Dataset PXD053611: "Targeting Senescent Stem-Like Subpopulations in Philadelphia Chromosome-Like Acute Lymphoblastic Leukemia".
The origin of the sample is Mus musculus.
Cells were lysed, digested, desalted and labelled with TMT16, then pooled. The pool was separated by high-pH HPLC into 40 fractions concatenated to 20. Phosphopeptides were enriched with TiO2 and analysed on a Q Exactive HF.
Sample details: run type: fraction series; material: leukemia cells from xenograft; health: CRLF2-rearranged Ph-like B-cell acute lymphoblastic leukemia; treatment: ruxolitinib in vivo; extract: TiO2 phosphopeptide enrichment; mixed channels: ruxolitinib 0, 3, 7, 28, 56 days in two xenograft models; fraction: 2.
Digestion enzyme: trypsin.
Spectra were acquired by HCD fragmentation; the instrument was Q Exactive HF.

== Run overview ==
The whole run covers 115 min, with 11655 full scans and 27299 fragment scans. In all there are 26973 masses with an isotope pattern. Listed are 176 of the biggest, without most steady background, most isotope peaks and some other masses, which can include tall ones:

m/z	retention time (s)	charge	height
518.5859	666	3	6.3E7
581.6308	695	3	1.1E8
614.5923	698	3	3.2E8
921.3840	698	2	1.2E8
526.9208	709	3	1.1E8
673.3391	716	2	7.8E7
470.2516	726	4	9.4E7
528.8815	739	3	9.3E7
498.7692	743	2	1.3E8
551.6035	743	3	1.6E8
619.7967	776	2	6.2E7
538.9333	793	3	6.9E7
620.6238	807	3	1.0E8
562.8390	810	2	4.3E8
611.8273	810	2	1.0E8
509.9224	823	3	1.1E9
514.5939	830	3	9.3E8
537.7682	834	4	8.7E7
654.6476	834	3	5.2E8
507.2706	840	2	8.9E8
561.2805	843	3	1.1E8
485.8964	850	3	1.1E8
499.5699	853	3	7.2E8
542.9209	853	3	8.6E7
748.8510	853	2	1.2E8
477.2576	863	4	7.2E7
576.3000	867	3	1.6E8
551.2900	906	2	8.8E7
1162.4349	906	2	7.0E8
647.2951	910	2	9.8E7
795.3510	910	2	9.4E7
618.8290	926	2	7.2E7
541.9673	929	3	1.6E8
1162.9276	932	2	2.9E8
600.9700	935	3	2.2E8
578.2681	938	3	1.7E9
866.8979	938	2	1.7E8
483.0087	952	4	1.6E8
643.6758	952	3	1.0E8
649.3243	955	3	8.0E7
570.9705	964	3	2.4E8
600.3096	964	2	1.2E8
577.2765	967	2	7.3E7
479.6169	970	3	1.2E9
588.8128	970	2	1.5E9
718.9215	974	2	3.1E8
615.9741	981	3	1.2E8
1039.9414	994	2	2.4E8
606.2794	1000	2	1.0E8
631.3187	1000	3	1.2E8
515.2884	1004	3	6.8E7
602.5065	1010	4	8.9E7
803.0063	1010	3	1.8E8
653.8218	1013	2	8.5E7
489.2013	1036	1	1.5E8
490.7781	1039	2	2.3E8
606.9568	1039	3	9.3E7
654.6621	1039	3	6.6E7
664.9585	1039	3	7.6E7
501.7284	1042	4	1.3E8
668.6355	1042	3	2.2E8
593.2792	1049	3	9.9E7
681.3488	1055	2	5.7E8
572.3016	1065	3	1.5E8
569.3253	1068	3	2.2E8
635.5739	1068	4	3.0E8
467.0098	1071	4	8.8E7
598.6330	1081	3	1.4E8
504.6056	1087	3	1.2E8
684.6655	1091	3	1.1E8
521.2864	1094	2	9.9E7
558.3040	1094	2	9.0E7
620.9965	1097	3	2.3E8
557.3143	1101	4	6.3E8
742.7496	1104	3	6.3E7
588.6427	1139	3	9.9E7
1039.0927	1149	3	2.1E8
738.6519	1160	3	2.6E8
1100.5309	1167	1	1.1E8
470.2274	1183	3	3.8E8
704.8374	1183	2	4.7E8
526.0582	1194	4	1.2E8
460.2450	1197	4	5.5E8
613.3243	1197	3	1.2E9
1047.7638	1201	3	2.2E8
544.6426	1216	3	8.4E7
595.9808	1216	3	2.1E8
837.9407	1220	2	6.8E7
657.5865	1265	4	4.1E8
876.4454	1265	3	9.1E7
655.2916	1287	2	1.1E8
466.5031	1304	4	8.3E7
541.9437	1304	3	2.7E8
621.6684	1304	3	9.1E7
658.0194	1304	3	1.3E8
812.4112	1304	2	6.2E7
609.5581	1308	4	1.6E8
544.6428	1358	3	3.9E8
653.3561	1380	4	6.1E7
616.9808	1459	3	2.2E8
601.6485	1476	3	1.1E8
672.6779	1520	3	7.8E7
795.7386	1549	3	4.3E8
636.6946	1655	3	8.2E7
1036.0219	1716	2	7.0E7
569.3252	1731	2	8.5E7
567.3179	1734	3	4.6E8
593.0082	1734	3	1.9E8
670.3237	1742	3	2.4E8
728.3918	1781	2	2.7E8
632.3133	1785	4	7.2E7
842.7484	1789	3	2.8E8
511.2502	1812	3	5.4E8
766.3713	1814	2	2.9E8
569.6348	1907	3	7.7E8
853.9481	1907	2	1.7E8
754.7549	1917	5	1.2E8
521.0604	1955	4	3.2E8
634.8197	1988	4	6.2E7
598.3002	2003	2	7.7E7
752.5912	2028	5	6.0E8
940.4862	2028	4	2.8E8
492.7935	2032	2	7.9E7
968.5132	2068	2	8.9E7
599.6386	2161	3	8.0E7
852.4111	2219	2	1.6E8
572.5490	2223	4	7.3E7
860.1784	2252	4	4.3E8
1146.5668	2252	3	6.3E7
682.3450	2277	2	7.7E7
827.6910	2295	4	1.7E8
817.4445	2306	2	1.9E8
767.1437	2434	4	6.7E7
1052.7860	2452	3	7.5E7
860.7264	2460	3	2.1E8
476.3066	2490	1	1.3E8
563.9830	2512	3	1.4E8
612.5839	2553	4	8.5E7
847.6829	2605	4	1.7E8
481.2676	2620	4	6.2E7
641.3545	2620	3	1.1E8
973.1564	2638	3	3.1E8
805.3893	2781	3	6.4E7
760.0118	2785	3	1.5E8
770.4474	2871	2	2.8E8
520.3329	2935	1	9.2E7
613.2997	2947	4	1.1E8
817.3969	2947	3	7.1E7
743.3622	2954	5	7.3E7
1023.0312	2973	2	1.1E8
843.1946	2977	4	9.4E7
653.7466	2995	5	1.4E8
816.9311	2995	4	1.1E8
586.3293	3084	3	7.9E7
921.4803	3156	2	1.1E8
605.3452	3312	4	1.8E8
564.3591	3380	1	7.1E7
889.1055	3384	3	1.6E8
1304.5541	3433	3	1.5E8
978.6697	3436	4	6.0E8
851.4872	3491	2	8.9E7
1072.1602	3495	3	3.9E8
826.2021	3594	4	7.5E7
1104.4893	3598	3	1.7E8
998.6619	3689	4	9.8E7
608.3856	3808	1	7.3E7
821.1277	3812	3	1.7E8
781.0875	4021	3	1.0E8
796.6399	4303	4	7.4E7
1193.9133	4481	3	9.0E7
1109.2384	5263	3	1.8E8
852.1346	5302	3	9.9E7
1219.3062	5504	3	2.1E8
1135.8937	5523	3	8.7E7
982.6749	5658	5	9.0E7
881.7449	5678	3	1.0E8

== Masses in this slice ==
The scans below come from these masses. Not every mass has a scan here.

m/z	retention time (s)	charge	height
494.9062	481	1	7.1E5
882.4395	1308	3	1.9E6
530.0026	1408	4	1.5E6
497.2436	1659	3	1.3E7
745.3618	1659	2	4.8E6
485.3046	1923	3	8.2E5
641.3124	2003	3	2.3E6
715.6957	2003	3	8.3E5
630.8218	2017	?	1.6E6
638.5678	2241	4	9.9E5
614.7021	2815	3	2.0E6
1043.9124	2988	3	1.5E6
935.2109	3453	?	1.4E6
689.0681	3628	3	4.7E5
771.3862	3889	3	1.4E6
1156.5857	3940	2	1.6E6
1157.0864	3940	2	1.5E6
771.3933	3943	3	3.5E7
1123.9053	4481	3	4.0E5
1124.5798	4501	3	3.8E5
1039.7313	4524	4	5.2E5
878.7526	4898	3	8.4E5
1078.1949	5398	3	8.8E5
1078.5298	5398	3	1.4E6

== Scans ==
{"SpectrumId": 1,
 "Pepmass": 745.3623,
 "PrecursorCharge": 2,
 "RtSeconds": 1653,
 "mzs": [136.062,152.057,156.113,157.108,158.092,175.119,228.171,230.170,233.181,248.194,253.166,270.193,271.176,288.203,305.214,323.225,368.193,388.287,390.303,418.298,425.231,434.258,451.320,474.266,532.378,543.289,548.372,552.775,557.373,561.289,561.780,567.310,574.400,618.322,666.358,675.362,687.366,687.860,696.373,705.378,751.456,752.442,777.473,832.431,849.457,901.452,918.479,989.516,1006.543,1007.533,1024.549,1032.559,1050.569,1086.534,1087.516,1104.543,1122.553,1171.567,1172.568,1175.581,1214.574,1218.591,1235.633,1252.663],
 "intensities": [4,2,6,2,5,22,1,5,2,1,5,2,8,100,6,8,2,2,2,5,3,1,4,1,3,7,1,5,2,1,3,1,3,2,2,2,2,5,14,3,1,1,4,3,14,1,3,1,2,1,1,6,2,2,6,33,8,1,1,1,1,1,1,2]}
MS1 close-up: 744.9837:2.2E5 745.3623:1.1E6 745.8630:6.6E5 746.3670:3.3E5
Assigned peaks: 175.119 = y1 +R, 288.203 = y2 +L, 474.266 = y4 +AD, 418.298 = b1 +[TMTpro]-L, 574.400 = b2 +R, 849.457 = b4 +C[Carbamidomethyl]D, 425.231 = b4^2, 157.108 = y1-H2O, 158.092 = y1-NH3, 270.193 = y2-H2O, 271.176 = y2-NH3, 543.289 = y5-H3PO4, 557.373 = b2-NH3, 832.431 = b4-NH3, 918.479 = b5-H3PO4, 989.516 = b6-H3PO4, 1104.543 = b7-H3PO4, 552.775 = b7-H3PO4^2, 390.303 = a1, 696.373 = precursor-H3PO4^2, 305.214 = cleaved tag
Likeliest peptide: [TMTpro]-LRC[Carbamidomethyl]DS[Phospho]ADLR - confident

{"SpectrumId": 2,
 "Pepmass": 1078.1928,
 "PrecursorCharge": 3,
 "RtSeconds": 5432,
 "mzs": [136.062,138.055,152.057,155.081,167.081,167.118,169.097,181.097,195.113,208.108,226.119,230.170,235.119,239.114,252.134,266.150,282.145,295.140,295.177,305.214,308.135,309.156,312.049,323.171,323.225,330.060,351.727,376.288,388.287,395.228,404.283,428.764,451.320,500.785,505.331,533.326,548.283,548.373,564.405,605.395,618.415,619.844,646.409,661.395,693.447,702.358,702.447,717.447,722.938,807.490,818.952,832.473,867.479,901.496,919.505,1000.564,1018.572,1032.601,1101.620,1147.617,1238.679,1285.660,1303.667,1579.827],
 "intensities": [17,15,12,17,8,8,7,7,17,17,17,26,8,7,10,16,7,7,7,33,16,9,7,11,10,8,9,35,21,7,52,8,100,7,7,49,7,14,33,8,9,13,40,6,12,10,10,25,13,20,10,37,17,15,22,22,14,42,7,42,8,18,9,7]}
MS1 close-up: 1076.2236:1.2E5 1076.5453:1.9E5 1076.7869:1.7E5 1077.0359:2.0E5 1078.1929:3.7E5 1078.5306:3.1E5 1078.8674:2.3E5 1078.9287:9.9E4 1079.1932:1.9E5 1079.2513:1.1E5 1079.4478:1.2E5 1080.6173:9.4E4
Assigned peaks: 451.320 = y1 +K[TMTpro], 564.405 = y2 +L, 693.447 = y3 +E, 807.490 = y4 +N, 1032.601 = y6 +PQ, 404.283 = b1 +[TMTpro]-V, 533.326 = b2 +E, 646.409 = b3 +L, 717.447 = b4 +A, 832.473 = b5 +D, 919.505 = b6 +S, 1018.572 = b7 +V, 1147.617 = b8 +E, 1101.620 = y7-H3PO4, 1238.679 = y8-H3PO4, 619.844 = y8-H3PO4^2, 818.952 = y12-H3PO4^2, 867.479 = y13-H3PO4^2, 901.496 = b6-H2O, 1000.564 = b7-H2O, 1303.667 = b10-H3PO4, 376.288 = a1, 505.331 = a2, 618.415 = a3, 167.118 = internal PP-CO, 195.113 = internal PP, 226.119 = internal PQ, 239.114 = internal TH, 282.145 = internal PPS, 395.228 = internal PPSI, 305.214 = cleaved tag
Likeliest peptide: [TMTpro]-VELADSVESS[Phospho]PPSITHS[Phospho]PQNELK[TMTpro] - fairly confident; or [TMTpro]-VELADSVES[Phospho]SPPSITHS[Phospho]PQNELK[TMTpro] - doubtful

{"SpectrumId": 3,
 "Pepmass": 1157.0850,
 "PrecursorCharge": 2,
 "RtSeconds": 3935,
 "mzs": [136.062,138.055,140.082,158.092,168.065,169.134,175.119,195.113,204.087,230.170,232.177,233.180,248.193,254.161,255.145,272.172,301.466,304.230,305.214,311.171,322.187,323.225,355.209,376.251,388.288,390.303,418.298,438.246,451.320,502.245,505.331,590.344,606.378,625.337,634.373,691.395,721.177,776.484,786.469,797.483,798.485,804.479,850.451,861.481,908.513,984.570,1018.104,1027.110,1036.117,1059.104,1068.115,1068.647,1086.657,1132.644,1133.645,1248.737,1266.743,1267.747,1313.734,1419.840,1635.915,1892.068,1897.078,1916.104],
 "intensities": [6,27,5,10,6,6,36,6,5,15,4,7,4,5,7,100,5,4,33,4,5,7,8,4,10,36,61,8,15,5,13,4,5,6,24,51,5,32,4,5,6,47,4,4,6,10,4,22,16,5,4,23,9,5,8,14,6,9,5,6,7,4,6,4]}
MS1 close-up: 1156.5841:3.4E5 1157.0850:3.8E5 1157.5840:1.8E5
Assigned peaks: 175.119 = y1 +R, 272.172 = y2 +P, 418.298 = b1 +[TMTpro]-I, 505.331 = b2 +S, 634.373 = b3 +E, 691.395 = b4 +G, 804.479 = b5 +L, 158.092 = y1-NH3, 254.161 = y2-H2O, 255.145 = y2-NH3, 355.209 = y3-H3PO4, 502.245 = y4-H3PO4, 1132.644 = y7-H3PO4, 786.469 = b5-H2O, 984.570 = b7-H3PO4, 390.303 = a1, 606.378 = a3, 776.484 = a5, 305.214 = cleaved tag, 1133.645 = y7-H3PO4 M+1
Likeliest peptide: [TMTpro]-ISEGLPT[Phospho]PTK[TMTpro]M[Oxidation]T[Phospho]PR via the M+1 peak - fairly confident

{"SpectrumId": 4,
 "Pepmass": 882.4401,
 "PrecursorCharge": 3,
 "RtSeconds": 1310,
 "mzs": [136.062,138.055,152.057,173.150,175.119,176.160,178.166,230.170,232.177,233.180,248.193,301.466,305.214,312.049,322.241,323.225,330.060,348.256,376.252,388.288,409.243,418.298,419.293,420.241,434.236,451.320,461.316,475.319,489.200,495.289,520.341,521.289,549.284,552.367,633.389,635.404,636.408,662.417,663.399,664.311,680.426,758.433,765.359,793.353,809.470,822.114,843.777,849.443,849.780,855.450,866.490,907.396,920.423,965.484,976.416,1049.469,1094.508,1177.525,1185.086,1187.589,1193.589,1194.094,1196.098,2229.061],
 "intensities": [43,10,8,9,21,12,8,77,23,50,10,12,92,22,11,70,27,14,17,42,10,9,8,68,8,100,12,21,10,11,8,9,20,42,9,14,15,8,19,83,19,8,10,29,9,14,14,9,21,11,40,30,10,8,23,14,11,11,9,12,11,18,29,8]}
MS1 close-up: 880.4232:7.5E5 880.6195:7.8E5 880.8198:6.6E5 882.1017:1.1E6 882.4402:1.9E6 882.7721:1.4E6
Assigned peaks: 451.320 = y1 +K[TMTpro], 552.367 = y2 +T, 680.426 = y3 +Q, 809.470 = y4 +E, 866.490 = y5 +G, 420.241 = b1 +[TMTpro]-D, 549.284 = b2 +E, 664.311 = b3 +D, 793.353 = b4 +E, 907.396 = b5 +N, 662.417 = y3-H2O, 663.399 = y3-NH3, 976.416 = b6-H3PO4, 521.289 = a2, 765.359 = a4, 849.443 = precursor-H3PO4^3, 305.214 = cleaved tag, 849.780 = precursor-H3PO4^3 M+1
Likeliest peptide: [TMTpro]-DEDENS[Phospho]TGNK[TMTpro]GEQTK[TMTpro] via the M+1 peak - leaning; or [TMTpro]-DEDENST[Phospho]GNK[TMTpro]GEQTK[TMTpro] via the M+1 peak - doubtful

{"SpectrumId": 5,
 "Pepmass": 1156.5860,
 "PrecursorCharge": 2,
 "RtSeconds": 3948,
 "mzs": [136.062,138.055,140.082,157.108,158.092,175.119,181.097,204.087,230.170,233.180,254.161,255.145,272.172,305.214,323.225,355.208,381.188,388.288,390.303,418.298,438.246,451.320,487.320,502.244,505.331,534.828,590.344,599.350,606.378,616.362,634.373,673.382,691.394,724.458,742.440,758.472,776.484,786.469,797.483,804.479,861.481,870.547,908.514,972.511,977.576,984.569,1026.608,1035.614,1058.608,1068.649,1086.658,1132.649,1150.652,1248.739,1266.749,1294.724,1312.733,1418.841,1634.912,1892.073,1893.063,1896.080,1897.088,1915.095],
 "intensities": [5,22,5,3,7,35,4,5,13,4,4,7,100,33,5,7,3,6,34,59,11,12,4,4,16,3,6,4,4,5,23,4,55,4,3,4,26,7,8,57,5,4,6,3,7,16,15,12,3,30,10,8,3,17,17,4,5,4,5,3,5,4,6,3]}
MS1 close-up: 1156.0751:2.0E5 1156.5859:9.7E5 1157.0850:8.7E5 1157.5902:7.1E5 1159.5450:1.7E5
Assigned peaks: 175.119 = y1 +R, 272.172 = y2 +P, 418.298 = b1 +[TMTpro]-I, 505.331 = b2 +S, 634.373 = b3 +E, 691.394 = b4 +G, 804.479 = b5 +L, 157.108 = y1-H2O, 158.092 = y1-NH3, 254.161 = y2-H2O, 255.145 = y2-NH3, 355.208 = y3-H3PO4, 502.244 = y4-H3PO4, 1132.649 = y7-H3PO4, 487.320 = b2-H2O, 616.362 = b3-H2O, 673.382 = b4-H2O, 786.469 = b5-H2O, 984.569 = b7-H3PO4, 390.303 = a1, 606.378 = a3, 776.484 = a5, 305.214 = cleaved tag
Likeliest peptide: [TMTpro]-ISEGLPT[Phospho]PTK[TMTpro]M[Oxidation]T[Phospho]PR - confident

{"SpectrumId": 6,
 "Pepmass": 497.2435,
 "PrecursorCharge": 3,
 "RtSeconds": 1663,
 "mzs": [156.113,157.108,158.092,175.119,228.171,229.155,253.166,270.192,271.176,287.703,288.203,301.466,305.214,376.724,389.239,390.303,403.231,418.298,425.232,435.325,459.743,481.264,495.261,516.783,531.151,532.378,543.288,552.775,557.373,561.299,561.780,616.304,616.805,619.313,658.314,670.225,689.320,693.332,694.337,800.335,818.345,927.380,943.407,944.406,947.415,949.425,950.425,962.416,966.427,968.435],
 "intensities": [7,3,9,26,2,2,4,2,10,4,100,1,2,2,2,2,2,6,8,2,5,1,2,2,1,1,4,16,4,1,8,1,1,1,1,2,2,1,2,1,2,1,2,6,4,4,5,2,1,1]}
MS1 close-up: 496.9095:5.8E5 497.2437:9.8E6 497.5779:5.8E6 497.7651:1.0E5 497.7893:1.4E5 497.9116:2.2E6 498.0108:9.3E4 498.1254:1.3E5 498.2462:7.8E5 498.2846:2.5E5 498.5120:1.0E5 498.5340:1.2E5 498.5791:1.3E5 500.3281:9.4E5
Same neutral mass as scan 1, in a different charge state and at about the same time. Recurring here: that scan's b1, b4^2, y1 and y2.
Assigned peaks: 175.119 = y1 +R, 288.203 = y2 +L, 403.231 = y3 +D, 418.298 = b1 +[TMTpro]-L, 287.703 = b2^2 +R, 425.232 = b4^2 +C[Carbamidomethyl]D, 157.108 = y1-H2O, 158.092 = y1-NH3, 270.192 = y2-H2O, 271.176 = y2-NH3, 543.288 = y5-H3PO4, 818.345 = y7-H3PO4, 557.373 = b2-NH3, 459.743 = b5-H3PO4^2, 495.261 = b6-H3PO4^2, 552.775 = b7-H3PO4^2, 390.303 = a1, 305.214 = cleaved tag
Likeliest peptide: [TMTpro]-LRC[Carbamidomethyl]DS[Phospho]ADLR - confident

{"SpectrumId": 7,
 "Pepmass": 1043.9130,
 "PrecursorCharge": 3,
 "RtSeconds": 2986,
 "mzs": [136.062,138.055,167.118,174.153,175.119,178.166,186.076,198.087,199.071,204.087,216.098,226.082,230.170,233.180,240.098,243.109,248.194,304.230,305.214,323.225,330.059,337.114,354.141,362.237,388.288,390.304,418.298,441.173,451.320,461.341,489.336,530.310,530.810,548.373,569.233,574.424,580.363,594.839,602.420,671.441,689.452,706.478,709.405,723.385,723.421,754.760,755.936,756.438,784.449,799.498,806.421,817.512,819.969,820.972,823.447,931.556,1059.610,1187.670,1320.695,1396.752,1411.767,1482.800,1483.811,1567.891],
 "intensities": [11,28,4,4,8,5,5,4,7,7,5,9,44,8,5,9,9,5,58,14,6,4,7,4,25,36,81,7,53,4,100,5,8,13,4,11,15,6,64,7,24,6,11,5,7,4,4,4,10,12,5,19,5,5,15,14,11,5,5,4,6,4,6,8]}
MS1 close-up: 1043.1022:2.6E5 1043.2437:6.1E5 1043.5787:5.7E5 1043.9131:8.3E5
Assigned peaks: 451.320 = y1 +K[TMTpro], 580.363 = y2 +E, 709.405 = y3 +E, 823.447 = y4 +N, 755.936 = y8^2, 1567.891 = y9 +G, 784.449 = y9^2, 819.969 = y10^2 +A, 418.298 = b1 +[TMTpro]-L, 489.336 = b2 +A, 602.420 = b3 +L, 689.452 = b4 +S, 817.512 = b5 +Q, 931.556 = b6 +N, 1059.610 = b7 +Q, 1187.670 = b8 +Q, 806.421 = y4-NH3, 671.441 = b4-H2O, 799.498 = b5-H2O, 390.304 = a1, 461.341 = a2, 574.424 = a3, 198.087 = internal SQ-H2O, 216.098 = internal SQ, 243.109 = internal QN, 305.214 = cleaved tag, 756.438 = y8^2 M+1
Likeliest peptide: [TMTpro]-LALSQNQQSSGAAGPTGK[TMTpro]NEEK[TMTpro] via the M+2 peak - confident

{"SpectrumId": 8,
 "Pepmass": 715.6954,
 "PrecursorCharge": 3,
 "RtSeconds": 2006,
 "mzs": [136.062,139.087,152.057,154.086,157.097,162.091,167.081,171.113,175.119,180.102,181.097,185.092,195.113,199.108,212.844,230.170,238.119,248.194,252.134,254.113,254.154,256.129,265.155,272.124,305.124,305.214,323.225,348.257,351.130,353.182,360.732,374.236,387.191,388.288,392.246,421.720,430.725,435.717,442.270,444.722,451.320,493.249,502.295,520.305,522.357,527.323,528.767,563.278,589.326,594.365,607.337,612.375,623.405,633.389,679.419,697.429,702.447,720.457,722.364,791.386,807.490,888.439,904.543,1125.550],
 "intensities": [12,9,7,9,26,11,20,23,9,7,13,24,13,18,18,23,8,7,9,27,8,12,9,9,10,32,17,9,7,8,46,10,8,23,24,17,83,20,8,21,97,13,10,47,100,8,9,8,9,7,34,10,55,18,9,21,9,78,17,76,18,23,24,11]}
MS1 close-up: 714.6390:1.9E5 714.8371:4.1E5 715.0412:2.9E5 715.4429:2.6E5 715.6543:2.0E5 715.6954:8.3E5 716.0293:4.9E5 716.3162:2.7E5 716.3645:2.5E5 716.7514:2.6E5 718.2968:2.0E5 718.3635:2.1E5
Assigned peaks: 451.320 = y1 +K[TMTpro], 522.357 = y2 +A, 623.405 = y3 +T, 720.457 = y4 +P, 360.732 = y4^2, 807.490 = y5 +S, 904.543 = y6 +P, 392.246 = b1 +[TMTpro]-S, 520.305 = b2 +Q, 607.337 = b3 +S, 722.364 = b4 +D, 702.447 = y4-H2O, 502.295 = b2-H2O, 589.326 = b3-H2O, 791.386 = b5-H3PO4, 888.439 = b6-H3PO4, 157.097 = internal SP-CO, 167.081 = internal SP-H2O, 171.113 = internal PT-CO, 181.097 = internal PT-H2O, 185.092 = internal SP, 195.113 = internal PP, 199.108 = internal PT, 238.119 = internal PAS-H2O, 254.113 = internal SPS-H2O, 256.129 = internal PAS, 272.124 = internal SPS, 353.182 = internal PPAS, 305.214 = cleaved tag
Likeliest peptide: [TMTpro]-SQSDS[Phospho]PPASPSPTAK[TMTpro] - confident

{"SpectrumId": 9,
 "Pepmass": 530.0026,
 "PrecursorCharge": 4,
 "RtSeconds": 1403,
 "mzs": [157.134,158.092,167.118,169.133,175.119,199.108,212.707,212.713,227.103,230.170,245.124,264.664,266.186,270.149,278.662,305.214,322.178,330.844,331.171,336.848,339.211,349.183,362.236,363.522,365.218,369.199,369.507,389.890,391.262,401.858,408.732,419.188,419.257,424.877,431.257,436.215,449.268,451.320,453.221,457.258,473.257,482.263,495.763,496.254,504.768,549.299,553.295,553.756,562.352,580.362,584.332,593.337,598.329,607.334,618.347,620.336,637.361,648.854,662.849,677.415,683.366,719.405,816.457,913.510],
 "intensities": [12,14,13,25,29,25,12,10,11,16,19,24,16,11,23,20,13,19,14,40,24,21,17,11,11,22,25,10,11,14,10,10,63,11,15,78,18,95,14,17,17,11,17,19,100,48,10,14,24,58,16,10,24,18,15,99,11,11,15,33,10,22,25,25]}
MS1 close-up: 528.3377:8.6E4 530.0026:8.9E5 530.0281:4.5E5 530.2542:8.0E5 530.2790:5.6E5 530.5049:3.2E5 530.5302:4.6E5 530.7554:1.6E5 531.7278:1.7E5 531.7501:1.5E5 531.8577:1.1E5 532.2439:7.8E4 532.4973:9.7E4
Assigned peaks: 175.119 = y1 +R, 349.183 = y3 +SS, 436.215 = y4 +S, 549.299 = y5 +L, 620.336 = y6 +A, 719.405 = y7 +V, 816.457 = y8 +P, 408.732 = y8^2, 913.510 = y9 +P, 457.258 = y9^2, 419.257 = b1 +[TMTpro]-N, 278.662 = b2^2 +H, 158.092 = y1-NH3, 245.124 = y2-NH3, 331.171 = y3-H2O, 419.188 = y4-NH3, 648.854 = y13-H3PO4^2, 270.149 = b2-NH3^2, 553.756 = b7-H3PO4^2, 391.262 = a1, 365.218 = internal PPVA, 305.214 = cleaved tag
Likeliest peptide: [TMTpro]-NHS[Phospho]GSRT[Phospho]PPVALSSSR - tentative; or [TMTpro]-NHS[Phospho]GS[Phospho]RTPPVALSSSR - doubtful; or [TMTpro]-NHSGS[Phospho]RT[Phospho]PPVALSSSR - doubtful

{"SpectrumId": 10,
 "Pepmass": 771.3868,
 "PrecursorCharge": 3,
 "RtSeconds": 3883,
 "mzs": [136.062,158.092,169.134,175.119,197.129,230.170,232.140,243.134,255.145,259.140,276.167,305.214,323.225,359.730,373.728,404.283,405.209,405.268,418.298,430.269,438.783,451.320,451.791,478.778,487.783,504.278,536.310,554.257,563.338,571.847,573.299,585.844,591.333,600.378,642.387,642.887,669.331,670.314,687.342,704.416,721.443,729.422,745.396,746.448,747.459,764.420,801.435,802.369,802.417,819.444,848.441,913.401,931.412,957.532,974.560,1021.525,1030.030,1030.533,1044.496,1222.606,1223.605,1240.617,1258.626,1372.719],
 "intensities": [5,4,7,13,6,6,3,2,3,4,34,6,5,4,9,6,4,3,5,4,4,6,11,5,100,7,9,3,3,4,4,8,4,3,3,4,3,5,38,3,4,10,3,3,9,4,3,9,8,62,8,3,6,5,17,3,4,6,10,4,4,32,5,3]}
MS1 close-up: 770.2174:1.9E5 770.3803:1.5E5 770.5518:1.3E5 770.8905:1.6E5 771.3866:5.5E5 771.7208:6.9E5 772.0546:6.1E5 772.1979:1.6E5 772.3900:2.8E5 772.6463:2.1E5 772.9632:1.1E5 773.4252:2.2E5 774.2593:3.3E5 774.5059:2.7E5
Assigned peaks: 175.119 = y1 +R, 276.167 = y2 +T, 405.209 = y3 +E, 504.278 = y4 +V, 404.283 = b1 +[TMTpro]-V, 746.448 = b4 +RGE, 373.728 = b4^2, 430.269 = b5^2 +L, 974.560 = b6 +D, 487.783 = b6^2, 536.310 = b7^2 +P, 585.844 = b8^2 +V, 642.387 = b9^2 +L, 764.420 = b11^2 +ED, 158.092 = y1-NH3, 259.140 = y2-NH3, 573.299 = y5-H3PO4, 687.342 = y6-H3PO4, 802.369 = y7-H3PO4, 931.412 = y8-H3PO4, 1044.496 = y9-H3PO4, 1240.617 = y11-H3PO4, 600.378 = b3-NH3, 729.422 = b4-NH3, 957.532 = b6-NH3, 478.778 = b6-H2O^2, 169.134 = internal PV-CO, 197.129 = internal PV, 243.134 = internal EL, 305.214 = cleaved tag, 642.887 = b9^2 M+1
Likeliest peptide: [TMTpro]-VRGELDPVLEDNS[Phospho]VETR - confident

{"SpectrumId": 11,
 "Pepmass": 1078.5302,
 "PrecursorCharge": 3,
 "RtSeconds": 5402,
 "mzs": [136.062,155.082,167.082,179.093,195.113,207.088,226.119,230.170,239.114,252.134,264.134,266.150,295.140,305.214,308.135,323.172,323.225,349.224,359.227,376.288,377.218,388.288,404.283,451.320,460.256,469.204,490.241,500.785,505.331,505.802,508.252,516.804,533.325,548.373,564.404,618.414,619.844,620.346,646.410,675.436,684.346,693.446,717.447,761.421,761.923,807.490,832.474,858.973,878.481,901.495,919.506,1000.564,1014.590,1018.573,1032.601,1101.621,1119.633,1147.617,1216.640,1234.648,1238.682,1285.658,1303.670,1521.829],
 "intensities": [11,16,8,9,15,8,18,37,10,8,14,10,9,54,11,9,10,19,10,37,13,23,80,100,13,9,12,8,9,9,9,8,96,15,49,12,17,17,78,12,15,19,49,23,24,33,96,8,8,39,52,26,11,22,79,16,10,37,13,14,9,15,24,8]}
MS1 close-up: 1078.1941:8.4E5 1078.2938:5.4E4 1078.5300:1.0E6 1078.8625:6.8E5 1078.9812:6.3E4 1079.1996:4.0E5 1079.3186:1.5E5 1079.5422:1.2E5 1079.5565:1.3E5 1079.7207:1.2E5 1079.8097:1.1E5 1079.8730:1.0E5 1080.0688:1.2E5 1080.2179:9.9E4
Assigned peaks: 451.320 = y1 +K[TMTpro], 564.404 = y2 +L, 693.446 = y3 +E, 807.490 = y4 +N, 1032.601 = y6 +PQ, 516.804 = y6^2, 404.283 = b1 +[TMTpro]-V, 533.325 = b2 +E, 646.410 = b3 +L, 717.447 = b4 +A, 832.474 = b5 +D, 919.506 = b6 +S, 1018.573 = b7 +V, 1147.617 = b8 +E, 1234.648 = b9 +S, 675.436 = y3-H2O, 1014.590 = y6-H2O, 1101.621 = y7-H3PO4, 1238.682 = y8-H3PO4, 619.844 = y8-H3PO4^2, 901.495 = b6-H2O, 1000.564 = b7-H2O, 1216.640 = b9-H2O, 1303.670 = b10-H3PO4, 376.288 = a1, 505.331 = a2, 618.414 = a3, 195.113 = internal PP, 226.119 = internal PQ, 239.114 = internal TH, 469.204 = internal PQNE, 305.214 = cleaved tag, 620.346 = y8-H3PO4^2 M+1
Likeliest peptide: [TMTpro]-VELADSVESS[Phospho]PPSITHS[Phospho]PQNELK[TMTpro] via the M+1 peak - tentative; or [TMTpro]-VELADSVESSPPS[Phospho]ITHS[Phospho]PQNELK[TMTpro] via the M+1 peak - doubtful; or [TMTpro]-VELADSVESSPPSIT[Phospho]HS[Phospho]PQNELK[TMTpro] via the M+1 peak - doubtful

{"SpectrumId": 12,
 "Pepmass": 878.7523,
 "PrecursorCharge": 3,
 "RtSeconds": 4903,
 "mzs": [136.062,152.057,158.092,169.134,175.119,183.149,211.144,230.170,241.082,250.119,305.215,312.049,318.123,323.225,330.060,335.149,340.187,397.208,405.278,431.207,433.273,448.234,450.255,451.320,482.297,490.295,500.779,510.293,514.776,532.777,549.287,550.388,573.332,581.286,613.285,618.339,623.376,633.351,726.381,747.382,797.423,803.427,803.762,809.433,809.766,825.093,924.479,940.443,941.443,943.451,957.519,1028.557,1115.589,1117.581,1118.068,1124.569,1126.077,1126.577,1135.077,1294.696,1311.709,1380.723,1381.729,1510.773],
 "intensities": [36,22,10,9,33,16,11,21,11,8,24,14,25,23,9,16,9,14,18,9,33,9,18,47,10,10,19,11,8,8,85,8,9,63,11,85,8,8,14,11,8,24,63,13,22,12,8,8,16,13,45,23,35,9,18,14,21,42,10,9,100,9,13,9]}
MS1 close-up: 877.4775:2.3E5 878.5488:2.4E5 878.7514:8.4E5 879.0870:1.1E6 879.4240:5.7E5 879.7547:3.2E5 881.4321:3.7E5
Assigned peaks: 175.119 = y1 +R, 335.149 = y2 +C[Carbamidomethyl], 448.234 = y3 +I, 618.339 = y5 +GL, 747.382 = y6 +E, 957.519 = y8 +PL, 1028.557 = y9 +A, 1115.589 = y10 +S, 1311.709 = y12 +PV, 433.273 = b1 +[TMTpro]-Q, 490.295 = b2 +G, 158.092 = y1-NH3, 318.123 = y2-NH3, 431.207 = y3-NH3, 549.287 = y10-H2O^2, 1380.723 = y13-H3PO4, 573.332 = b3-CH4SO, 613.285 = b8-H3PO4^2, 405.278 = a1, 183.149 = internal PL-CO, 211.144 = internal PL, 340.187 = internal PLE, 397.208 = internal PLEG, 510.293 = internal PLEGL, 623.376 = internal PLEGLI, 305.215 = cleaved tag, 1381.729 = y13-H3PO4 M+1
Likeliest peptide: [TMTpro]-QGM[Oxidation]SM[Oxidation]RES[Phospho]PVSAPLEGLIC[Carbamidomethyl]R - fairly confident; or [TMTpro]-QGM[Oxidation]S[Phospho]M[Oxidation]RESPVSAPLEGLIC[Carbamidomethyl]R - doubtful

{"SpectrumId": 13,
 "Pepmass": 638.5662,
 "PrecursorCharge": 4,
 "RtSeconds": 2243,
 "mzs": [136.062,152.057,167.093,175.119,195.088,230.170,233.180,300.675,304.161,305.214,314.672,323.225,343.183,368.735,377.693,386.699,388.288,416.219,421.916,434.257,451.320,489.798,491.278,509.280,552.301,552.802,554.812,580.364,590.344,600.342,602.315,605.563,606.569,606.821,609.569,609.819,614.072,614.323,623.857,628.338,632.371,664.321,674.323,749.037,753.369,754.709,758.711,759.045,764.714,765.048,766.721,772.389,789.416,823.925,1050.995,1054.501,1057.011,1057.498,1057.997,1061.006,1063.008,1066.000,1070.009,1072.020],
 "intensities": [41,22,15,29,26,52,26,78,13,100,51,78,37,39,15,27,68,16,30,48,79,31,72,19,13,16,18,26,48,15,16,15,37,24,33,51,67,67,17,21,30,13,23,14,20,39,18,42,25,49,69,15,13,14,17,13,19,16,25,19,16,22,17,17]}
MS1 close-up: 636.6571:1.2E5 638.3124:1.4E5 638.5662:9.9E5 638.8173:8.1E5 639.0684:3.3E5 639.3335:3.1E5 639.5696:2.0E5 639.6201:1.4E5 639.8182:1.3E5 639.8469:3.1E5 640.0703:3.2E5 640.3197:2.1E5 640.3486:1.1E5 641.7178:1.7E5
Assigned peaks: 451.320 = y1 +K[TMTpro], 580.364 = y2 +E, 368.735 = y3^2 +R, 489.798 = y5^2 +LE, 632.371 = y7^2 +RE, 421.916 = y7^3, 509.280 = y9^3 +FD, 434.257 = b1 +[TMTpro]-E, 491.278 = b2 +G, 628.338 = b3 +H, 314.672 = b3^2, 343.183 = b4^2 +G, 772.389 = b5 +S, 386.699 = b5^2, 623.857 = y7-NH3^2, 1050.995 = y15-NH3^2, 377.693 = b5-H2O^2, 600.342 = a3, 614.072 = precursor-H3PO4^4, 305.214 = cleaved tag, 614.323 = precursor-H3PO4^4 M+1
Likeliest peptide: [TMTpro]-EGHGSSS[Phospho]FDRELEREK[TMTpro] - tentative; or [TMTpro]-EGHGSS[Phospho]SFDRELEREK[TMTpro] - tentative; or [TMTpro]-EGHGS[Phospho]SSFDRELEREK[TMTpro] - doubtful

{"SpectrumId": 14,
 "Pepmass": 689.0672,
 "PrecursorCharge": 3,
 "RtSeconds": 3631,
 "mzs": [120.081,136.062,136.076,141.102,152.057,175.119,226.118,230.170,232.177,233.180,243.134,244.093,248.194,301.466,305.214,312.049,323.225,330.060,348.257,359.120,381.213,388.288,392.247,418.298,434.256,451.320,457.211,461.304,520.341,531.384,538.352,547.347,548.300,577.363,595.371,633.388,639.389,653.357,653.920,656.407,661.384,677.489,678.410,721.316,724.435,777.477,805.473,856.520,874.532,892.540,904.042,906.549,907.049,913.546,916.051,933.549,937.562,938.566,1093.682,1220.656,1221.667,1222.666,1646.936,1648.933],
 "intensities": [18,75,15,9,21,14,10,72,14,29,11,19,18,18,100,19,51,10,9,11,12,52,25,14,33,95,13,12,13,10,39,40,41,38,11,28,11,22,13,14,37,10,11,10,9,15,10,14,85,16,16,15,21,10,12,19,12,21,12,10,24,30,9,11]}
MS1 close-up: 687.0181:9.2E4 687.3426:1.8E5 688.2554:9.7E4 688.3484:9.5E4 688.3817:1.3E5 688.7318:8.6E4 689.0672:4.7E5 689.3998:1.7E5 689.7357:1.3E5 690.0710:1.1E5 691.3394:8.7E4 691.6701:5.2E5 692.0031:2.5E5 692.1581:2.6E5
Assigned peaks: 451.320 = y1 +K[TMTpro], 434.256 = b1 +[TMTpro]-E, 548.300 = b2 +N, 661.384 = b3 +I, 1093.682 = b4 +K[TMTpro], 547.347 = b4^2, 639.389 = b6^2 +PS, 724.435 = b8^2 +LG, 520.341 = y2-H3PO4, 577.363 = y3-H3PO4, 777.477 = y5-H3PO4, 874.532 = y6-H3PO4, 653.920 = y7-H3PO4^2, 633.388 = a3, 656.407 = precursor-H3PO4^3, 305.214 = cleaved tag
Likeliest peptide: [TMTpro]-ENIK[TMTpro]PSLGS[Phospho]K[TMTpro] - leaning; or [TMTpro]-ENIK[TMTpro]PS[Phospho]LGSK[TMTpro] - doubtful

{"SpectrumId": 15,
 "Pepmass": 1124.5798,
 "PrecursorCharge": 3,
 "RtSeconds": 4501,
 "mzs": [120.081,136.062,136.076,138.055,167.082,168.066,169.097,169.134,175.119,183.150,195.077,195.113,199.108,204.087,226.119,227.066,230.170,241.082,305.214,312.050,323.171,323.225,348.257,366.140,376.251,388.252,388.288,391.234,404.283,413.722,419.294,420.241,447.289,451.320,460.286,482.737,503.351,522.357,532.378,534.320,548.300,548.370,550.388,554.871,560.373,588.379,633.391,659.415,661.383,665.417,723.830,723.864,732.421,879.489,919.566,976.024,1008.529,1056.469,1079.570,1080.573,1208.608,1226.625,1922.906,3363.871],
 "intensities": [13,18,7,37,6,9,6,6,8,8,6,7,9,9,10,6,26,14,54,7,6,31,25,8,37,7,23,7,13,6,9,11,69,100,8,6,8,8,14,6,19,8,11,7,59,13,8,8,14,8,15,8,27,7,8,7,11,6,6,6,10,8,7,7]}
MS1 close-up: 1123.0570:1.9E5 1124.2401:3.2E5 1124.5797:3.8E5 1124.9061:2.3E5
Assigned peaks: 451.320 = y1 +K[TMTpro], 919.566 = y6, 460.286 = y6^2, 420.241 = b1 +[TMTpro]-D, 548.300 = b2 +Q, 661.383 = b3 +L, 732.421 = b4 +A, 879.489 = b5 +F, 1008.529 = b6 +E, 1079.570 = b7 +A, 1208.608 = b8 +E, 633.391 = a3, 226.119 = internal PAG, 323.171 = internal PPQ, 120.081 = imm F, 305.214 = cleaved tag, 1080.573 = b7 M+1
Likeliest peptide: [TMTpro]-DQLAFEAEPPPQGLSSSPQS[Phospho]PAGSRK[TMTpro] via the M+2 peak - tentative; or [TMTpro]-DQLAFEAEPPPQGLSSS[Phospho]PQSPAGSRK[TMTpro] via the M+2 peak - doubtful; or [TMTpro]-DQLAFEAEPPPQGLS[Phospho]SSPQSPAGSRK[TMTpro] via the M+2 peak - doubtful; or [TMTpro]-DQLAFEAEPPPQGLSS[Phospho]SPQSPAGSRK[TMTpro] via the M+2 peak - doubtful

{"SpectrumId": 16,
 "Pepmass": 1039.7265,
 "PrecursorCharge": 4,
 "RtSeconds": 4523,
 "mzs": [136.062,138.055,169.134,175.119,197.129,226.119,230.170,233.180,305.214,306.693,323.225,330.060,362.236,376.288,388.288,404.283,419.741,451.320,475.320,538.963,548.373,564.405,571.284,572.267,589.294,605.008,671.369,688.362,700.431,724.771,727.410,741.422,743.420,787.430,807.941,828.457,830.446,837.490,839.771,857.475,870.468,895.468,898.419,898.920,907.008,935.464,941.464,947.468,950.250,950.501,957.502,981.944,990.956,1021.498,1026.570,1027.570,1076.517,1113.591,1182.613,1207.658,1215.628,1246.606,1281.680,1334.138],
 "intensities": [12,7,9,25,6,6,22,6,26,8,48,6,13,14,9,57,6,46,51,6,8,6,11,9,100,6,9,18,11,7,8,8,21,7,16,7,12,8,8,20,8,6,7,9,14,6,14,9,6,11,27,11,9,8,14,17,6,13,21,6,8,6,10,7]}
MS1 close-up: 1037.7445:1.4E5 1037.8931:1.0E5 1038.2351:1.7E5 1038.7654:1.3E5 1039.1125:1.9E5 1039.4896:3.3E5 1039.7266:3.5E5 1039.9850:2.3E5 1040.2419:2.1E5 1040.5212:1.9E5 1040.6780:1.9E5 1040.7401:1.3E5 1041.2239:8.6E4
Assigned peaks: no ion series assigned
Likeliest peptide: unidentified

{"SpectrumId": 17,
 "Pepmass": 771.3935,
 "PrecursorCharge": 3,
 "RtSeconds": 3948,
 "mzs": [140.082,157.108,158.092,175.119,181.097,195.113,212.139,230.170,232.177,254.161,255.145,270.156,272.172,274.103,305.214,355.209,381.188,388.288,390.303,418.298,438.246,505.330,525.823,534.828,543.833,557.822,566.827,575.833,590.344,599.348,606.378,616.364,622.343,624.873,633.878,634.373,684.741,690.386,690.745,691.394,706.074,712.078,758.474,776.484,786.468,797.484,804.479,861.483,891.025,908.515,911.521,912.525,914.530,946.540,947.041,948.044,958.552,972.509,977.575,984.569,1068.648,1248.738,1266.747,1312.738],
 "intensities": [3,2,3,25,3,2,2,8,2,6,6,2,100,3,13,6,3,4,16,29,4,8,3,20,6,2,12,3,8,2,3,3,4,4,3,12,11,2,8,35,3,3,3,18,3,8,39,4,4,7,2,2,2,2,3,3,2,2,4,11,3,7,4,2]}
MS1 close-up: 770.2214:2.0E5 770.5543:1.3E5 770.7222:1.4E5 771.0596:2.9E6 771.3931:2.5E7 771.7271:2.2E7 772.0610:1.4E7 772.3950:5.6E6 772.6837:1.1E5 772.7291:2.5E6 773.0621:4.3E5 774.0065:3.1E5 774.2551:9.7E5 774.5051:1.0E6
The same neutral mass as scan 5, at another charge and at about the same time. The peaks in common include that scan's b1, b2, b3, b4, b5, y1 and y2.
Assigned peaks: 175.119 = y1 +R, 272.172 = y2 +P, 418.298 = b1 +[TMTpro]-I, 505.330 = b2 +S, 634.373 = b3 +E, 691.394 = b4 +G, 804.479 = b5 +L, 157.108 = y1-H2O, 158.092 = y1-NH3, 254.161 = y2-H2O, 255.145 = y2-NH3, 355.209 = y3-H3PO4, 566.827 = y7-H3PO4^2, 616.364 = b3-H2O, 786.468 = b5-H2O, 984.569 = b7-H3PO4, 390.303 = a1, 606.378 = a3, 776.484 = a5, 274.103 = internal SEG, 305.214 = cleaved tag
Likeliest peptide: [TMTpro]-ISEGLPT[Phospho]PTK[TMTpro]M[Oxidation]T[Phospho]PR - fairly confident

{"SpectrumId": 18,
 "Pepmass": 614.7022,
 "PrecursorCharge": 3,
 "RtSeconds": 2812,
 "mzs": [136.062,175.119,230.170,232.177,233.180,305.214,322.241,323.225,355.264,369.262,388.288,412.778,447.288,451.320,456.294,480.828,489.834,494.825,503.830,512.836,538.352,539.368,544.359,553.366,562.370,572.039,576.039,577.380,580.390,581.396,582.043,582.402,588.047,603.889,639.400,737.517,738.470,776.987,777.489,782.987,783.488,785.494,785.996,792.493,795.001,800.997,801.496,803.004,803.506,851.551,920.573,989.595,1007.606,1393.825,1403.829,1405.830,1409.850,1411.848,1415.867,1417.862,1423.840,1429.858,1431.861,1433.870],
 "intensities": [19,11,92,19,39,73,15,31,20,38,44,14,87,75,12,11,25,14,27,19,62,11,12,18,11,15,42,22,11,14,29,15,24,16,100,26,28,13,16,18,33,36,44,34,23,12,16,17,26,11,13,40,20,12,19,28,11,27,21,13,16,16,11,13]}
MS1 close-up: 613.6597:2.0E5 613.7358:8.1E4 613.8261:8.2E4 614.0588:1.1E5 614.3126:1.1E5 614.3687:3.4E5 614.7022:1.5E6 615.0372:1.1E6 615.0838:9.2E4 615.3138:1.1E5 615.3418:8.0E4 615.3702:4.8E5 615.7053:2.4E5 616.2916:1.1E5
Assigned peaks: 451.320 = y1 +K[TMTpro], 538.352 = y2 +S, 639.400 = y3 +T, 738.470 = y4 +V, 851.551 = y5 +L, 737.517 = b1 +[TMTpro]-K[TMTpro], 369.262 = b1^2, 412.778 = b2^2 +S, 920.573 = y6-H3PO4, 1007.606 = y7-H3PO4, 447.288 = b3-H3PO4^2, 503.830 = b4-H3PO4^2, 553.366 = b5-H3PO4^2, 603.889 = b6-H3PO4^2, 582.043 = precursor-H3PO4^3, 305.214 = cleaved tag
Likeliest peptide: [TMTpro]-K[TMTpro]SS[Phospho]LVTSK[TMTpro] - confident

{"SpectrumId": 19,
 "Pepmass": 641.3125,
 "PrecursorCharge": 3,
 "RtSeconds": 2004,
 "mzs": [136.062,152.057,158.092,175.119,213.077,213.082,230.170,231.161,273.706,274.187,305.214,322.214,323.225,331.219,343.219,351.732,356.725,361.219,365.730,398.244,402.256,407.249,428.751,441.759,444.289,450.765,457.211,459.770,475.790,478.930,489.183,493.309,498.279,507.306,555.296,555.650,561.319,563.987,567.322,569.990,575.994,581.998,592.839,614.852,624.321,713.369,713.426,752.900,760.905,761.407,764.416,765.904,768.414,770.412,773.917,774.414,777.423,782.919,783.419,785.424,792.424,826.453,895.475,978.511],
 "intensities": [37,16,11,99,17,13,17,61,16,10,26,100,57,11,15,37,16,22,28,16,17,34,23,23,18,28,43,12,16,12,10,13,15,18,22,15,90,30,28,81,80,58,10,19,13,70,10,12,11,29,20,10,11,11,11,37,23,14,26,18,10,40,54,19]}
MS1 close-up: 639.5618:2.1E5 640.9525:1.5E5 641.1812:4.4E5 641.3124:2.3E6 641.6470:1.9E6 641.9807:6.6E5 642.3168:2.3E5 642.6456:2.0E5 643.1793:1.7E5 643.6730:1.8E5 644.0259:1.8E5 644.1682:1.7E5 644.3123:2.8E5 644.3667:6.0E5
Assigned peaks: 175.119 = y1 +R, 274.187 = y2 +V, 361.219 = y3 +S, 498.279 = y4 +H, 555.296 = y5 +G, 713.369 = y7 +AS, 826.453 = y8 +L, 231.161 = b1^2 +[TMTpro]-R, 158.092 = y1-NH3, 624.321 = y6-H2O, 895.475 = y9-H3PO4, 322.214 = b3-H3PO4^2, 365.730 = b4-H3PO4^2, 305.214 = cleaved tag
Likeliest peptide: [TMTpro]-RLS[Phospho]STS[Phospho]LASGHSVR - tentative; or [TMTpro]-RLS[Phospho]STSLAS[Phospho]GHSVR - doubtful; or [TMTpro]-RLSS[Phospho]TS[Phospho]LASGHSVR - doubtful

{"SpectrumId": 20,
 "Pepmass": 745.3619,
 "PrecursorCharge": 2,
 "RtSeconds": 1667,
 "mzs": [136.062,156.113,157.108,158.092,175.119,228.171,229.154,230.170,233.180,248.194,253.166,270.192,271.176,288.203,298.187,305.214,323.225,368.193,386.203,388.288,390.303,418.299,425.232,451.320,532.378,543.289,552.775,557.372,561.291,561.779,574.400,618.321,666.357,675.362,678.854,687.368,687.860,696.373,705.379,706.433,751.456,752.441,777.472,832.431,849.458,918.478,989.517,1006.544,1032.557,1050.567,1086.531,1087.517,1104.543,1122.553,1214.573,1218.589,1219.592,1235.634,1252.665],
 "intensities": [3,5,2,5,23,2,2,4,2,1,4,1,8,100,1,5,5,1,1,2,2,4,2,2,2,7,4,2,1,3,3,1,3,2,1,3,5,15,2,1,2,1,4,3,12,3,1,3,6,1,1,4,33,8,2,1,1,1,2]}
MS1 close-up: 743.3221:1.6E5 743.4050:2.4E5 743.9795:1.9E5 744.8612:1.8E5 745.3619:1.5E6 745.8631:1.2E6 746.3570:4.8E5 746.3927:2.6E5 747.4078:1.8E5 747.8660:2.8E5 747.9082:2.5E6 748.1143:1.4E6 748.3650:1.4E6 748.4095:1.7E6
Same neutral mass as scan 6, in a different charge state and at about the same time. Recurring here: that scan's b1, b4^2, y1 and y2.
Assigned peaks: 175.119 = y1 +R, 288.203 = y2 +L, 418.299 = b1 +[TMTpro]-L, 574.400 = b2 +R, 849.458 = b4 +C[Carbamidomethyl]D, 425.232 = b4^2, 157.108 = y1-H2O, 158.092 = y1-NH3, 270.192 = y2-H2O, 271.176 = y2-NH3, 386.203 = y3-NH3, 543.289 = y5-H3PO4, 557.372 = b2-NH3, 832.431 = b4-NH3, 918.478 = b5-H3PO4, 989.517 = b6-H3PO4, 1104.543 = b7-H3PO4, 552.775 = b7-H3PO4^2, 390.303 = a1, 706.433 = a3, 696.373 = precursor-H3PO4^2, 305.214 = cleaved tag
Likeliest peptide: [TMTpro]-LRC[Carbamidomethyl]DS[Phospho]ADLR - confident

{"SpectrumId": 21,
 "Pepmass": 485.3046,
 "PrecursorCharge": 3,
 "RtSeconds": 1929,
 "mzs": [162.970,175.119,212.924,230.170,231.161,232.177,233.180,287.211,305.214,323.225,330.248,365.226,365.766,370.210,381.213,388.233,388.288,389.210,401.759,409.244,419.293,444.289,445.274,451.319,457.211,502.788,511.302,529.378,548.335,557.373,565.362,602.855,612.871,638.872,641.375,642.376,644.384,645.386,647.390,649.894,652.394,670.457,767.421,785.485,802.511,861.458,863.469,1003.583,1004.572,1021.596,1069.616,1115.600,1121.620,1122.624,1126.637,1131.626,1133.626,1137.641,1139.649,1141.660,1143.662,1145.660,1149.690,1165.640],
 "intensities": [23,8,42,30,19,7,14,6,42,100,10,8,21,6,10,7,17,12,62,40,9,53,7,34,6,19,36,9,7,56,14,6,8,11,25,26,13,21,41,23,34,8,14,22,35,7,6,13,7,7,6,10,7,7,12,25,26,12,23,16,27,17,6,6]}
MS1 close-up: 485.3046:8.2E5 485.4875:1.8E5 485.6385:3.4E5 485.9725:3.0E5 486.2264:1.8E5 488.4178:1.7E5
Assigned peaks: 451.319 = y1 +K[TMTpro], 565.362 = y2 +N, 652.394 = y3 +S, 767.421 = y4 +D, 231.161 = b1^2 +[TMTpro]-R, 802.511 = b4 +ILD, 401.759 = b4^2, 445.274 = b5^2 +S, 1003.583 = b6 +N, 548.335 = y2-NH3, 557.373 = b2-NH3, 670.457 = b3-NH3, 785.485 = b4-NH3, 305.214 = cleaved tag
Likeliest peptide: [TMTpro]-RILDSNK[TMTpro] - confident

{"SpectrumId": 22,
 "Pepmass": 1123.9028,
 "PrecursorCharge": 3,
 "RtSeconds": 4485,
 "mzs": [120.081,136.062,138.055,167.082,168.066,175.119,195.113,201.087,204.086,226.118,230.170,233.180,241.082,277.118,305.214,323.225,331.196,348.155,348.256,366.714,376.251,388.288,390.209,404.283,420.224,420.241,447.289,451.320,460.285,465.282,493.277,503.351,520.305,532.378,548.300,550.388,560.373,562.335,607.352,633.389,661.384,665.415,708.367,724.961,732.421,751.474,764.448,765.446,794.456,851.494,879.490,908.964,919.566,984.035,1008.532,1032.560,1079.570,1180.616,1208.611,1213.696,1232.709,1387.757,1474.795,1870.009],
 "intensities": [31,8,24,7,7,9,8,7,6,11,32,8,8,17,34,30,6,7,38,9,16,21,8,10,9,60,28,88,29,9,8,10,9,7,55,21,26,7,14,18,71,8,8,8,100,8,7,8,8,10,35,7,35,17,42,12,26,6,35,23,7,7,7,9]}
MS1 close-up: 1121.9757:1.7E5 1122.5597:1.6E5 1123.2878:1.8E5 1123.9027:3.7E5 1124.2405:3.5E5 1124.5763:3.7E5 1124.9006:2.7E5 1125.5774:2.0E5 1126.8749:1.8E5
Assigned peaks: 451.320 = y1 +K[TMTpro], 751.474 = y4 +GSR, 919.566 = y6 +PA, 460.285 = y6^2, 420.241 = b1 +[TMTpro]-D, 548.300 = b2 +Q, 661.384 = b3 +L, 732.421 = b4 +A, 879.490 = b5 +F, 1008.532 = b6 +E, 1079.570 = b7 +A, 1208.611 = b8 +E, 1213.696 = y9-H3PO4, 607.352 = y9-H3PO4^2, 1387.757 = y11-H3PO4, 1474.795 = y12-H3PO4, 1870.009 = y16-H3PO4, 984.035 = y17-H3PO4^2, 1032.560 = y18-H3PO4^2, 520.305 = a2, 633.389 = a3, 851.494 = a5, 1180.616 = a8, 195.113 = internal PP, 201.087 = internal EA, 226.118 = internal PQ, 277.118 = internal FE, 348.155 = internal AFE, 420.224 = internal PPPQ, 493.277 = internal PPQGL, 120.081 = imm F, 305.214 = cleaved tag
Likeliest peptide: [TMTpro]-DQLAFEAEPPPQGLSSSPQS[Phospho]PAGSRK[TMTpro] - confident

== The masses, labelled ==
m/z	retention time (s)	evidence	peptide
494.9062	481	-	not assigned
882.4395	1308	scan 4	[TMTpro]-DEDENS[Phospho]TGNK[TMTpro]GEQTK[TMTpro] via the M+1 peak (site uncertain)
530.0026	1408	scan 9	[TMTpro]-NHS[Phospho]GSRT[Phospho]PPVALSSSR (site uncertain)
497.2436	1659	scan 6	[TMTpro]-LRC[Carbamidomethyl]DS[Phospho]ADLR
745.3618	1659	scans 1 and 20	[TMTpro]-LRC[Carbamidomethyl]DS[Phospho]ADLR
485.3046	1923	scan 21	[TMTpro]-RILDSNK[TMTpro]
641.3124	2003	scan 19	[TMTpro]-RLS[Phospho]STS[Phospho]LASGHSVR (site uncertain)
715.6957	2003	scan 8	[TMTpro]-SQSDS[Phospho]PPASPSPTAK[TMTpro]
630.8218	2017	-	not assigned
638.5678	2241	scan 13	[TMTpro]-EGHGSSS[Phospho]FDRELEREK[TMTpro] (site uncertain)
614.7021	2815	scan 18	[TMTpro]-K[TMTpro]SS[Phospho]LVTSK[TMTpro]
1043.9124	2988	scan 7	[TMTpro]-LALSQNQQSSGAAGPTGK[TMTpro]NEEK[TMTpro] via the M+2 peak
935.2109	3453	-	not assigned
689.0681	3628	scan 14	[TMTpro]-ENIK[TMTpro]PSLGS[Phospho]K[TMTpro] (site uncertain)
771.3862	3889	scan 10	[TMTpro]-VRGELDPVLEDNS[Phospho]VETR
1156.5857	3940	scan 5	[TMTpro]-ISEGLPT[Phospho]PTK[TMTpro]M[Oxidation]T[Phospho]PR
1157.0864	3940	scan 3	[TMTpro]-ISEGLPT[Phospho]PTK[TMTpro]M[Oxidation]T[Phospho]PR via the M+1 peak
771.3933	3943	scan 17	[TMTpro]-ISEGLPT[Phospho]PTK[TMTpro]M[Oxidation]T[Phospho]PR
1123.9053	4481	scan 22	[TMTpro]-DQLAFEAEPPPQGLSSSPQS[Phospho]PAGSRK[TMTpro]
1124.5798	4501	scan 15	[TMTpro]-DQLAFEAEPPPQGLSSSPQS[Phospho]PAGSRK[TMTpro] via the M+2 peak (site uncertain)
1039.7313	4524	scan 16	not assigned
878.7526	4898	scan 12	[TMTpro]-QGM[Oxidation]SM[Oxidation]RES[Phospho]PVSAPLEGLIC[Carbamidomethyl]R (site uncertain)
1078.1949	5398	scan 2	[TMTpro]-VELADSVESS[Phospho]PPSITHS[Phospho]PQNELK[TMTpro] (site uncertain)
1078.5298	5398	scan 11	[TMTpro]-VELADSVESS[Phospho]PPSITHS[Phospho]PQNELK[TMTpro] via the M+1 peak (site uncertain)